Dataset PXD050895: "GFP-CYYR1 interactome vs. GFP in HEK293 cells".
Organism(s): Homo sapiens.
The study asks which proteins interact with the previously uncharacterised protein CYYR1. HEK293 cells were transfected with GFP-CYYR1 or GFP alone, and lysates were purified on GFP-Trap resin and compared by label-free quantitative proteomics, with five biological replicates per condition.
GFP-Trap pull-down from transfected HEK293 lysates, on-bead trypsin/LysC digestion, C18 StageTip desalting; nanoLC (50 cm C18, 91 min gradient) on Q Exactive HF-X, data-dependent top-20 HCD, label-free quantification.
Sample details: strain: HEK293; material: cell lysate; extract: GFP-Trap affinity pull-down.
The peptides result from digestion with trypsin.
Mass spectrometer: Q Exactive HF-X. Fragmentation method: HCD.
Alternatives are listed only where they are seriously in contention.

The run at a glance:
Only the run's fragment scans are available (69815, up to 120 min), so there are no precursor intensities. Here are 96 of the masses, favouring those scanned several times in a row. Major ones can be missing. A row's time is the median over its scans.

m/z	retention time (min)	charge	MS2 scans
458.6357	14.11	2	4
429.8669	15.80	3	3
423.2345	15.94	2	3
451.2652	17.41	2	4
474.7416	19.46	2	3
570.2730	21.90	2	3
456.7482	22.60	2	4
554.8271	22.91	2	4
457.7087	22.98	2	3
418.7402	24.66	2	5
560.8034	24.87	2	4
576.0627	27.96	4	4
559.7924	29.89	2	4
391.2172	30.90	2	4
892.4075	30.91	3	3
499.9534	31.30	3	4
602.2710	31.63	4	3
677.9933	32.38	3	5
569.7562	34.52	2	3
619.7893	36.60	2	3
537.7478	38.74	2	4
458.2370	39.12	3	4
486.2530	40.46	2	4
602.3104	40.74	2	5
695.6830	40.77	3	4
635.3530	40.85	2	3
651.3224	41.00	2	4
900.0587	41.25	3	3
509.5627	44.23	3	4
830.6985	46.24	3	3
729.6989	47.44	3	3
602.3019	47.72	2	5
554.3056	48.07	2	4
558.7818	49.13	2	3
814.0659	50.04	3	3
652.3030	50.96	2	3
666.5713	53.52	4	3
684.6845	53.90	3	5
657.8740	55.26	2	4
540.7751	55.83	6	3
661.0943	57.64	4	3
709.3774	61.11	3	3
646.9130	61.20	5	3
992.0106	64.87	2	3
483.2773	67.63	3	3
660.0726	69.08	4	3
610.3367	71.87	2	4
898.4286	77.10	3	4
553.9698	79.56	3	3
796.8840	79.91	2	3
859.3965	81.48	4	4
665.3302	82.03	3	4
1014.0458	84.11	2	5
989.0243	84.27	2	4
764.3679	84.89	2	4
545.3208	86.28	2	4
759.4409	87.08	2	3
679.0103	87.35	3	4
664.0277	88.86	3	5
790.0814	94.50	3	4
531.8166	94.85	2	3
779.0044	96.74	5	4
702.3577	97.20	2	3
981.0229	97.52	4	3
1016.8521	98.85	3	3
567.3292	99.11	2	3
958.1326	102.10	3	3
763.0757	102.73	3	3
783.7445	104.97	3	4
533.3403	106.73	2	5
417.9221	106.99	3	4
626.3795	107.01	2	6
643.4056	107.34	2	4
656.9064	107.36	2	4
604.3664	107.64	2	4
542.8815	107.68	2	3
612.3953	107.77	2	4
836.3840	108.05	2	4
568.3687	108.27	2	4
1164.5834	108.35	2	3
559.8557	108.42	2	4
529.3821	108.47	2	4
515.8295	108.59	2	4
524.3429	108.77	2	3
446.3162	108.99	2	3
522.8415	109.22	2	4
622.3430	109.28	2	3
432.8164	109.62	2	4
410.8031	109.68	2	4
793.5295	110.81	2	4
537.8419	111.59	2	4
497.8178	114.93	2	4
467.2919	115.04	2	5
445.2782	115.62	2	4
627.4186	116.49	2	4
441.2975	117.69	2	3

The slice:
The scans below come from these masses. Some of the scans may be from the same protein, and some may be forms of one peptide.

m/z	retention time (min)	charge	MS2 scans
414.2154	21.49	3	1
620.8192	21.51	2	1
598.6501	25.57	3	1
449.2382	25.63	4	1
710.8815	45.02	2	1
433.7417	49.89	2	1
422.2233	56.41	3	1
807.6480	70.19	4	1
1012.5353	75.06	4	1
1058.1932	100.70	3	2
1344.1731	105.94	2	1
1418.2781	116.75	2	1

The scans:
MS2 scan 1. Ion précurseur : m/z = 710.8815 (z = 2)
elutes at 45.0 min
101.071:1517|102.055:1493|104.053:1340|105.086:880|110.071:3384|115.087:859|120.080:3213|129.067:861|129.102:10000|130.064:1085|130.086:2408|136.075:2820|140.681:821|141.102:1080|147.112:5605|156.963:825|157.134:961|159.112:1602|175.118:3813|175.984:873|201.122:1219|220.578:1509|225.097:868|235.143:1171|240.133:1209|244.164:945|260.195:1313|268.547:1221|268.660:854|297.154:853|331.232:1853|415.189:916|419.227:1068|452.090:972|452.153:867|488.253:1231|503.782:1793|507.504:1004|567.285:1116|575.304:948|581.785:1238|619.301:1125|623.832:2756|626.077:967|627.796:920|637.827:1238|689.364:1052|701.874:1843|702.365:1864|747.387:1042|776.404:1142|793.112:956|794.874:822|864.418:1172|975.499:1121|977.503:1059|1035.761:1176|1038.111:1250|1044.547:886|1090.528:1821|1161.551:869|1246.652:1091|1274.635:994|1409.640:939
Candidate sequences: {"REWFKVEDAIK": "99%"}
Source protein: Diphosphoinositol polyphosphate phosphohydrolase 3-alpha (NUDT10, Q8NFP7) (or a close relative)
Assigned peaks:
m/z 102.055: imm(E)
m/z 120.080: imm(F)
m/z 129.102: y1-H2O
m/z 130.086: y1-NH3
m/z 147.112: y1
m/z 260.195: y2
m/z 331.232: y3
m/z 488.253: b7(2+)
m/z 575.304: y5
m/z 619.301: b4
m/z 623.832: y10-H2O(2+)
m/z 637.827: b10(2+)
m/z 701.874: prec-H2O(2+)
m/z 702.365: prec-NH3(2+)
m/z 747.387: b5
m/z 975.499: b7
m/z 1090.528: b8
m/z 1161.551: b9
m/z 1246.652: y10-H2O
m/z 1274.635: b10

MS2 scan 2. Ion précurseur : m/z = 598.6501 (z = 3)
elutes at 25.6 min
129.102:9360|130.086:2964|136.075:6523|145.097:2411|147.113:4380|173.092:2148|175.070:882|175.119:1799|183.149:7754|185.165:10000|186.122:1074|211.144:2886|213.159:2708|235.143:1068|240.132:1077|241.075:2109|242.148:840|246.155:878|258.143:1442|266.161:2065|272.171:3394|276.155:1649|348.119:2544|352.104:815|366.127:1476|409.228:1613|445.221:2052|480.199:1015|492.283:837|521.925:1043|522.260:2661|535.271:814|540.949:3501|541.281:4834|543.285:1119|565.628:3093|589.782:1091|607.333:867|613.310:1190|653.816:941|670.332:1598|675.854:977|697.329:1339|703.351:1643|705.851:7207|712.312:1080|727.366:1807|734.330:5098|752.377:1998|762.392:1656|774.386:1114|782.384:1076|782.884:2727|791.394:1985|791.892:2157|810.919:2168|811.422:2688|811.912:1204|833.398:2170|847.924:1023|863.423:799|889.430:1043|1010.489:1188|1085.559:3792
Candidate sequences: {"VLQCHKPVHAEYLEK": "99%"}
Source protein: Diphosphoinositol polyphosphate phosphohydrolase 3-alpha (NUDT10, Q8NFP7) (or a close relative)
Assigned peaks:
m/z 129.102: y1-H2O
m/z 130.086: y1-NH3
m/z 136.075: imm(Y)
m/z 147.113: y1
m/z 185.165: a2
m/z 213.159: b2
m/z 258.143: y2-H2O
m/z 276.155: y2
m/z 445.221: y7(2+)
m/z 535.271: y4-NH3
m/z 543.285: y9(2+)
m/z 565.628: y14(3+)
m/z 607.333: y10(2+)
m/z 613.310: b11-NH3(2+)
m/z 675.854: y11(2+)
m/z 697.329: int. PVHAEY
m/z 703.351: b12(2+)
m/z 727.366: y12(2+)
m/z 752.377: y6
m/z 782.384: y13-H2O(2+)
m/z 782.884: y13-NH3(2+)
m/z 791.394: y13(2+)
m/z 791.892: y13(2+) iso1
m/z 847.924: y14(2+)
m/z 889.430: y7
m/z 1085.559: y9

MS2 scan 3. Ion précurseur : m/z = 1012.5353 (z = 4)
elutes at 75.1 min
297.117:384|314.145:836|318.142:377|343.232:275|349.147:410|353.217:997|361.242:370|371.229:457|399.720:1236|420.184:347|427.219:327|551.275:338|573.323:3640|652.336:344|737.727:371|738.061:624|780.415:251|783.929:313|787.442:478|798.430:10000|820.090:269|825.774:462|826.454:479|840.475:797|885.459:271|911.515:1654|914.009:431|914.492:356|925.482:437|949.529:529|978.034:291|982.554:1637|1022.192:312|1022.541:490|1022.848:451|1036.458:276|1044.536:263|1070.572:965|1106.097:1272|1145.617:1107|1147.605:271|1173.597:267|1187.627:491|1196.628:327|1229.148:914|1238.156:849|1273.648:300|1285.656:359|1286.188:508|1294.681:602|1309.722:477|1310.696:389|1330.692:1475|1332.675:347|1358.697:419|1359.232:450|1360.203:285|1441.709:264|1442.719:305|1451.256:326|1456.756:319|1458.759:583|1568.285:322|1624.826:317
Candidate sequences: {"GVTIPYRPKPSSSPVIFAGGQAYTIQGQYAIPQPDLTK with an M+1 precursor": "80%", "GVTIPYRPKPSSSPVIFAGGQAYTIQ(+0.98)GQYAIPQPDLTK": "5%"}
The 1 Da shift has two readings: isotope or deamidation.
Source protein: a variant or close relative of Poly(rC)-binding protein 2 (PCBP2, Q15366)
Assigned peaks under the best match:
m/z 314.145: int. QGQ
m/z 343.232: y3-H2O
m/z 349.147: int. GQY
m/z 353.217: b4-H2O
m/z 361.242: y3
m/z 371.229: b4
m/z 399.720: y7(2+)
m/z 420.184: int. GQAY
m/z 427.219: int. PDLT
m/z 573.323: y5
m/z 737.727: b22(3+)
m/z 738.061: b22(3+) iso1
m/z 780.415: y7-H2O
m/z 783.929: b15(2+)
m/z 787.442: b7
m/z 798.430: y7
m/z 825.774: b24(3+)
m/z 840.475: b16(2+)
m/z 911.515: y8
m/z 914.009: b17(2+)
m/z 949.529: b18(2+)
m/z 978.034: b19(2+)
m/z 982.554: y9
m/z 1022.192: b29(3+)
m/z 1070.572: b21(2+)
m/z 1106.097: b22(2+)
m/z 1145.617: y10
m/z 1187.627: b23(2+)
m/z 1229.148: b24-H2O(2+)
m/z 1238.156: b24(2+)
m/z 1286.188: b25-NH3(2+)
m/z 1294.681: b25(2+)
m/z 1330.692: y12
m/z 1441.709: y13-NH3
m/z 1442.719: y13-NH3 iso1
m/z 1451.256: b28(2+)
m/z 1458.759: y13

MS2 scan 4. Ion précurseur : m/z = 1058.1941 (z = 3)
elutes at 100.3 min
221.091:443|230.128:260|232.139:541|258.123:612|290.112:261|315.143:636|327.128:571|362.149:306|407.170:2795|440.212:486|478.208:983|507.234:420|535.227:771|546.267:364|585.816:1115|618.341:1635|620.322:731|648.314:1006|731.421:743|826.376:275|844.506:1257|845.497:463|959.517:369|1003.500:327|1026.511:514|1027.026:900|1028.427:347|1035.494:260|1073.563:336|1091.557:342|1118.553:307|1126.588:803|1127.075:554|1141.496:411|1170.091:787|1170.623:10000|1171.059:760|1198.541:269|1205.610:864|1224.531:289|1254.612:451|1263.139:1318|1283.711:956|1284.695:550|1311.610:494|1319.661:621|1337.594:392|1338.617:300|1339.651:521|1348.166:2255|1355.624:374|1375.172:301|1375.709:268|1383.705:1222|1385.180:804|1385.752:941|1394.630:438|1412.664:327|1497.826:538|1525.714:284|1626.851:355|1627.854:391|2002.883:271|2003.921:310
Candidate sequences: {"GYWAGLDASAQTTSHELTIPNDLIGCIIGR": "99%"}
Source protein: a variant or close relative of Poly(rC)-binding protein 2 (PCBP2, Q15366)
Assigned peaks:
m/z 221.091: b2
m/z 230.128: int. WA-CO
m/z 232.139: y2
m/z 258.123: int. WA
m/z 315.143: int. WAG
m/z 327.128: int. PND
m/z 407.170: b3
m/z 440.212: int. IPND
m/z 478.208: b4
m/z 507.234: a5
m/z 535.227: b5
m/z 585.816: y11(2+)
m/z 618.341: y6
m/z 648.314: b6
m/z 731.421: y7
m/z 844.506: y8
m/z 959.517: y9
m/z 1027.026: y19(2+)
m/z 1073.563: y10
m/z 1126.588: y21(2+)
m/z 1170.091: y22(2+)
m/z 1170.623: y11
m/z 1205.610: y23(2+)
m/z 1254.612: y24-NH3(2+)
m/z 1263.139: y24(2+)
m/z 1283.711: y12
m/z 1319.661: y25(2+)
m/z 1339.651: y26-NH3(2+)
m/z 1348.166: y26(2+)
m/z 1375.172: y27-NH3(2+)
m/z 1383.705: y27(2+)
m/z 1497.826: y14
m/z 1626.851: y15
m/z 1627.854: y15 iso1

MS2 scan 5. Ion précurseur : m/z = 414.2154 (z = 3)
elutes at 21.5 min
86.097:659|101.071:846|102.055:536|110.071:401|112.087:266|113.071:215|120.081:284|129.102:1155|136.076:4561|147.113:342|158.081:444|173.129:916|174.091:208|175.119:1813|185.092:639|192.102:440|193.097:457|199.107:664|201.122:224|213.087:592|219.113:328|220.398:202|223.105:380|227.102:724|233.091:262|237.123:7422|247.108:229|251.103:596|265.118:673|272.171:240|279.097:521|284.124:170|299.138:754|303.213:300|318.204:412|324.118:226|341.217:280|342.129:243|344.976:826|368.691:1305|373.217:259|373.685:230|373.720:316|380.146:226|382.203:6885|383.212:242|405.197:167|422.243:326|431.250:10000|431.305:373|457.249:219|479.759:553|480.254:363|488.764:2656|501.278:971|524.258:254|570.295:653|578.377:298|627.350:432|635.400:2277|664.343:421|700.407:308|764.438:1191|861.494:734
Candidate sequences: {"TYDPEGFKKR": "99%"}
Source protein: Diphosphoinositol polyphosphate phosphohydrolase 3-alpha (NUDT10, Q8NFP7) (or a close relative)
Assigned peaks:
m/z 102.055: imm(E)
m/z 112.087: imm(R-NH3)
m/z 120.081: imm(F)
m/z 136.076: imm(Y)
m/z 175.119: y1
m/z 185.092: int. DP-CO
m/z 199.107: int. PE-CO
m/z 213.087: int. DP
m/z 227.102: int. PE
m/z 237.123: a2
m/z 247.108: b2-H2O
m/z 251.103: int. YD-CO
m/z 265.118: b2
m/z 279.097: int. YD
m/z 284.124: int. PEG
m/z 303.213: y2
m/z 318.204: y5(2+)
m/z 324.118: int. DPE-H2O
m/z 342.129: int. DPE
m/z 373.720: y6-H2O(2+)
m/z 380.146: b3
m/z 422.243: y7-H2O(2+)
m/z 431.250: y7(2+)
m/z 431.305: y3
m/z 479.759: y8-H2O(2+)
m/z 480.254: y8-NH3(2+)
m/z 488.764: y8(2+)
m/z 570.295: y9(2+)
m/z 578.377: y4
m/z 635.400: y5
m/z 764.438: y6
m/z 861.494: y7

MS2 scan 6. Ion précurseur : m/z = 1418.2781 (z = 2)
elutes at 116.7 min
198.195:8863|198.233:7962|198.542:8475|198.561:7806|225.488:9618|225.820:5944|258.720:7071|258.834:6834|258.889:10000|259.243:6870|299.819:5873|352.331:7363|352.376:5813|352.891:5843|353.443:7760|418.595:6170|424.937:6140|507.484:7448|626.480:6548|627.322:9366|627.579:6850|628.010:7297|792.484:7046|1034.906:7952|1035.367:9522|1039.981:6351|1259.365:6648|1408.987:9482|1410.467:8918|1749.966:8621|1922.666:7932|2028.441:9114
Candidate sequences: unidentified

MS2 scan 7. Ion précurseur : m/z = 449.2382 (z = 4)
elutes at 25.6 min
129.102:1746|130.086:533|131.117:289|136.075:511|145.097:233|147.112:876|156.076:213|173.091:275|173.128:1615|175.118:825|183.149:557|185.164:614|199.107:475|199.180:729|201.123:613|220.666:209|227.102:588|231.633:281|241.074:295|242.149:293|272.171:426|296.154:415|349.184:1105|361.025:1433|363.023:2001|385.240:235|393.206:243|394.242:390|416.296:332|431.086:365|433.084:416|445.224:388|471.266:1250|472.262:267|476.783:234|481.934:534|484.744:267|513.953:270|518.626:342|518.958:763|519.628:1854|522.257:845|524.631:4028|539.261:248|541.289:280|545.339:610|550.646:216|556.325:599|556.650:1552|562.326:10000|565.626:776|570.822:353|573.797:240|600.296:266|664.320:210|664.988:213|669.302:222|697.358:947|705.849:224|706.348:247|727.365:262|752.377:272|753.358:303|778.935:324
Same neutral mass as scan 2, in a different charge state and at about the same time. Recurring here: that scan's y1, y6, y7(2+), y12(2+) and y14(3+).
Candidate sequences: {"VLQCHKPVHAEYLEK": "90%"}
Source protein: Diphosphoinositol polyphosphate phosphohydrolase 3-alpha (NUDT10, Q8NFP7) (or a close relative)
Assigned peaks:
m/z 129.102: y1-H2O
m/z 130.086: y1-NH3
m/z 136.075: imm(Y)
m/z 147.112: y1
m/z 185.164: a2
m/z 445.224: y7(2+)
m/z 565.626: y14(3+)
m/z 664.320: y5-NH3
m/z 727.365: y12(2+)
m/z 752.377: y6

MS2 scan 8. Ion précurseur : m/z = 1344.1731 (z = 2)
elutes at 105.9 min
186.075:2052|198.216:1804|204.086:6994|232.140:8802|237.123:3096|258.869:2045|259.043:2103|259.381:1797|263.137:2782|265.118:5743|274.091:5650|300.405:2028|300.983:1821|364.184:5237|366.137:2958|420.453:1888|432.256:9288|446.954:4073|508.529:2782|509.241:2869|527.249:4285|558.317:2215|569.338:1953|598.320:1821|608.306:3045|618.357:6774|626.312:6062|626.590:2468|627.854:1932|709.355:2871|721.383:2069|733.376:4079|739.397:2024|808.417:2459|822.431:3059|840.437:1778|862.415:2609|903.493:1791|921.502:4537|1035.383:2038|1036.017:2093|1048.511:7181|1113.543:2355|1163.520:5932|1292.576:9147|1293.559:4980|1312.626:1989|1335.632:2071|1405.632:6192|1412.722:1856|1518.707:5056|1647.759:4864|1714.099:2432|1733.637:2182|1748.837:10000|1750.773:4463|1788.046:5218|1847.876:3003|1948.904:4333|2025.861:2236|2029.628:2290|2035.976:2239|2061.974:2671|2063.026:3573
Candidate sequences: {"TYVYVLTVTELLEDWEDSVSIGR": "99%"}
Source protein: Diphosphoinositol polyphosphate phosphohydrolase 3-alpha (NUDT10, Q8NFP7) (or a close relative)
Assigned peaks:
m/z 232.140: y2
m/z 237.123: a2
m/z 263.137: int. YV
m/z 265.118: b2
m/z 364.184: b3
m/z 432.256: y4
m/z 509.241: b4-H2O
m/z 527.249: b4
m/z 598.320: a5
m/z 608.306: b5-H2O
m/z 618.357: y6
m/z 626.312: b5
m/z 721.383: b6-H2O
m/z 733.376: y7
m/z 739.397: b6
m/z 822.431: b7-H2O
m/z 840.437: b7
m/z 862.415: y8
m/z 921.502: b8-H2O
m/z 1048.511: y9
m/z 1163.520: y10
m/z 1292.576: y11
m/z 1335.632: prec-NH3(2+)
m/z 1405.632: y12
m/z 1518.707: y13
m/z 1647.759: y14
m/z 1748.837: y15
m/z 1847.876: y16
m/z 1948.904: y17

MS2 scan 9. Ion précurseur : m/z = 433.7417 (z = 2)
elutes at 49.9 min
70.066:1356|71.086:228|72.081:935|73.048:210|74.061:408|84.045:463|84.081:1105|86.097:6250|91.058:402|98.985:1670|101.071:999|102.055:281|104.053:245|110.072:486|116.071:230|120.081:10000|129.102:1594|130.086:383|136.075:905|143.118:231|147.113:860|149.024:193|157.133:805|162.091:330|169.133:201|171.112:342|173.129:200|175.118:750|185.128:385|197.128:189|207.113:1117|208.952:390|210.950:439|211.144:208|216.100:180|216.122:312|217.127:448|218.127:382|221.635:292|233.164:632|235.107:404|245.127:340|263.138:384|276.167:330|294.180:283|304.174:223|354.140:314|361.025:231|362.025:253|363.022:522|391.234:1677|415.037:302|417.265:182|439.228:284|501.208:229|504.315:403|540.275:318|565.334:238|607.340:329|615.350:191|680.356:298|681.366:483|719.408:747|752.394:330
Candidate sequences: {"FSQLPFK": "99%"}
Source protein: NEDD4-binding protein 1 (N4BP1, O75113)
Assigned peaks:
m/z 70.066: imm(P)
m/z 84.045: imm(Q-NH3)
m/z 84.081: imm(K-NH3)
m/z 86.097: imm(L/I)
m/z 101.071: imm(Q)
m/z 120.081: imm(F)
m/z 129.102: y1-H2O
m/z 130.086: y1-NH3
m/z 147.113: y1
m/z 207.113: a2
m/z 211.144: int. LP
m/z 216.100: int. SQ
m/z 235.107: b2
m/z 245.127: int. PF
m/z 294.180: y2
m/z 391.234: y3
m/z 504.315: y4
m/z 615.350: y5-NH3
m/z 719.408: y6
Probable co-eluting peptide: TDHFIFTYTR (3+, m/z 434.22): y1 175.118, y2 276.167, b3 354.140, y3 439.228, b4 501.208, y4 540.275

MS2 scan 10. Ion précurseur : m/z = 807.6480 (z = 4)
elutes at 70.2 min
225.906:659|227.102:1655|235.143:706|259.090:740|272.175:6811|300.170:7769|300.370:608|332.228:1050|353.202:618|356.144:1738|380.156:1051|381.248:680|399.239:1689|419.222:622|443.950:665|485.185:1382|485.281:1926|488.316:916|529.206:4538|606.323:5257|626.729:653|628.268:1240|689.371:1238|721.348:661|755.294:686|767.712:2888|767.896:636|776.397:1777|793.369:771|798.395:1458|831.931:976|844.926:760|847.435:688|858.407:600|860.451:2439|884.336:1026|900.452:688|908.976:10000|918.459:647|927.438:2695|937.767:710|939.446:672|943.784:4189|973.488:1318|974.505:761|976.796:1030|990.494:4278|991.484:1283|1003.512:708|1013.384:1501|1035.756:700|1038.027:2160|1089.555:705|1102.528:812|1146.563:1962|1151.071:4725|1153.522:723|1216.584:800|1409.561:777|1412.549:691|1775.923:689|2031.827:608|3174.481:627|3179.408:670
Candidate sequences: {"WIVPGGGMEPEEEPGGAAVREVYEEAGVKGK": "90%"}
Source protein: Diphosphoinositol polyphosphate phosphohydrolase 3-alpha (NUDT10, Q8NFP7) (or a close relative)
Assigned peaks:
m/z 227.102: int. EP
m/z 259.090: int. EE
m/z 272.175: a2
m/z 300.170: b2
m/z 332.228: y3
m/z 356.144: int. EPE
m/z 399.239: b3
m/z 485.185: int. EPEE
m/z 488.316: y5
m/z 529.206: int. PGGGME
m/z 606.323: y18(3+)
m/z 767.712: y22(3+)
m/z 798.395: b8
m/z 831.931: y16(2+)
m/z 860.451: y17(2+)
m/z 900.452: y18-NH3(2+)
m/z 908.976: y18(2+)
m/z 927.438: b9
m/z 943.784: y28(3+)
m/z 973.488: y19(2+)
m/z 976.796: y29(3+)
m/z 1038.027: y20(2+)
m/z 1102.528: y21(2+)
m/z 1151.071: y22(2+)
m/z 1153.522: b11

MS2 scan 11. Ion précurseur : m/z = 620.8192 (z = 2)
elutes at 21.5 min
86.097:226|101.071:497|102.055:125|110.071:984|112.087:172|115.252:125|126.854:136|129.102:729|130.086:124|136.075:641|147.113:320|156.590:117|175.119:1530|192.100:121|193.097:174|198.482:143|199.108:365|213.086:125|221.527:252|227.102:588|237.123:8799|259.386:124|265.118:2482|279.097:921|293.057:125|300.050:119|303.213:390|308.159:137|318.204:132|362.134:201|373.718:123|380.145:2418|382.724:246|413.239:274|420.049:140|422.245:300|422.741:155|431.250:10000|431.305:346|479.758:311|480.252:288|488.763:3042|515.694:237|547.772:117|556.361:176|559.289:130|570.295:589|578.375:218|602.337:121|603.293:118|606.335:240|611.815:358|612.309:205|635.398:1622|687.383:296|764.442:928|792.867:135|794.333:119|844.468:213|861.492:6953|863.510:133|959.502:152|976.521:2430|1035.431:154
Same neutral mass as scan 5, at another charge and at about the same time. The peaks in common include that scan's y4, y5, y5(2+), y6, y7, y7(2+), y8(2+) and y9(2+).
Candidate sequences: {"TYDPEGFKKR": "99%"}
Source protein: Diphosphoinositol polyphosphate phosphohydrolase 3-alpha (NUDT10, Q8NFP7) (or a close relative)
Assigned peaks:
m/z 102.055: imm(E)
m/z 112.087: imm(R-NH3)
m/z 136.075: imm(Y)
m/z 175.119: y1
m/z 199.108: int. PE-CO
m/z 213.086: int. DP
m/z 227.102: int. PE
m/z 237.123: a2
m/z 265.118: b2
m/z 279.097: int. YD
m/z 303.213: y2
m/z 318.204: y5(2+)
m/z 362.134: b3-H2O
m/z 373.718: y6-H2O(2+)
m/z 380.145: b3
m/z 382.724: y6(2+)
m/z 422.245: y7-H2O(2+)
m/z 422.741: y7-NH3(2+)
m/z 431.250: y7(2+)
m/z 431.305: y3
m/z 479.758: y8-H2O(2+)
m/z 480.252: y8-NH3(2+)
m/z 488.763: y8(2+)
m/z 559.289: int. PEGFK
m/z 570.295: y9(2+)
m/z 578.375: y4
m/z 611.815: prec-H2O(2+)
m/z 612.309: prec-NH3(2+)
m/z 635.398: y5
m/z 687.383: int. PEGFKK
m/z 764.442: y6
m/z 844.468: y7-NH3
m/z 861.492: y7
m/z 959.502: y8-NH3
m/z 976.521: y8

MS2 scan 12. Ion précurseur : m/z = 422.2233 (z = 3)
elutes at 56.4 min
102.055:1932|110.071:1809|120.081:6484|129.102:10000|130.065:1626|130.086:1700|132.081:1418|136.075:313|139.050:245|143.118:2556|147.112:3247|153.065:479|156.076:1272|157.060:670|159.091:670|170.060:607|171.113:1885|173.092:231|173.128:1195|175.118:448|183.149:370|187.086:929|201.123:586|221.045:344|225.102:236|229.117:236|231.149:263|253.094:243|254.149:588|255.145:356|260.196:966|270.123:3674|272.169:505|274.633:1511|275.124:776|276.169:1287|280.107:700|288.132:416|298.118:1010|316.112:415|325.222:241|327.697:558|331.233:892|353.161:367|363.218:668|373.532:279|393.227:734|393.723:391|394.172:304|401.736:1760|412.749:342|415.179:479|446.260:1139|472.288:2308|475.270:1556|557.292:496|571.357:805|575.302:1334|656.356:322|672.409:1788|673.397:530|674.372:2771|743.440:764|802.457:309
Relative to scan 1, this peptide measures about 156.10 Da lighter. Recurring here: that scan's y1, y2, y3 and y5.
Candidate sequences: {"EWFKVEDAIK": "99%"}
Source protein: Diphosphoinositol polyphosphate phosphohydrolase 3-alpha (NUDT10, Q8NFP7) (or a close relative)
Assigned peaks:
m/z 102.055: a1
m/z 120.081: imm(F)
m/z 129.102: y1-H2O
m/z 130.086: y1-NH3
m/z 147.112: y1
m/z 159.091: imm(W)
m/z 260.196: y2
m/z 288.132: a2
m/z 298.118: b2-H2O
m/z 316.112: int. EDA
m/z 331.233: y3
m/z 393.227: y7-NH3(2+)
m/z 401.736: y7(2+)
m/z 415.179: int. VEDA
m/z 446.260: y4
m/z 475.270: y8(2+)
m/z 557.292: y5-H2O
m/z 575.302: y5
m/z 656.356: y6-H2O
m/z 674.372: y6

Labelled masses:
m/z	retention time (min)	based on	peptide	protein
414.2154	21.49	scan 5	TYDPEGFKKR	NUDT10 (or a close relative)
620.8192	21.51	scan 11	TYDPEGFKKR	NUDT10 (or a close relative)
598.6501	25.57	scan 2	VLQCHKPVHAEYLEK	NUDT10 (or a close relative)
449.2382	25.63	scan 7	VLQCHKPVHAEYLEK	NUDT10 (or a close relative)
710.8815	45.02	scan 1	REWFKVEDAIK	NUDT10 (or a close relative)
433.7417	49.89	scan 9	FSQLPFK	N4BP1
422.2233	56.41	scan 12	EWFKVEDAIK	NUDT10 (or a close relative)
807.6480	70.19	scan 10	WIVPGGGMEPEEEPGGAAVREVYEEAGVKGK	NUDT10 (or a close relative)
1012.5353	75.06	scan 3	GVTIPYRPKPSSSPVIFAGGQAYTIQGQYAIPQPDLTK with an M+1 precursor (uncertain)	a variant or close relative of PCBP2
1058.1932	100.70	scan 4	GYWAGLDASAQTTSHELTIPNDLIGCIIGR	a variant or close relative of PCBP2
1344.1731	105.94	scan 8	TYVYVLTVTELLEDWEDSVSIGR	NUDT10 (or a close relative)
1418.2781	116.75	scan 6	not assigned	-

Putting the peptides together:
- Scans 1, 2, 5, 7, 8, 10, 11 and 12: 6 peptides of Diphosphoinositol polyphosphate phosphohydrolase 3-alpha (NUDT10, Q8NFP7). These scans cover residues 10-19, 45-75, 93-115 and 117-142 of its 164 residues. Each could also come from a close relative.
- Scans 3 and 4: 2 peptides of Poly(rC)-binding protein 2 (PCBP2, Q15366) or of its close relatives.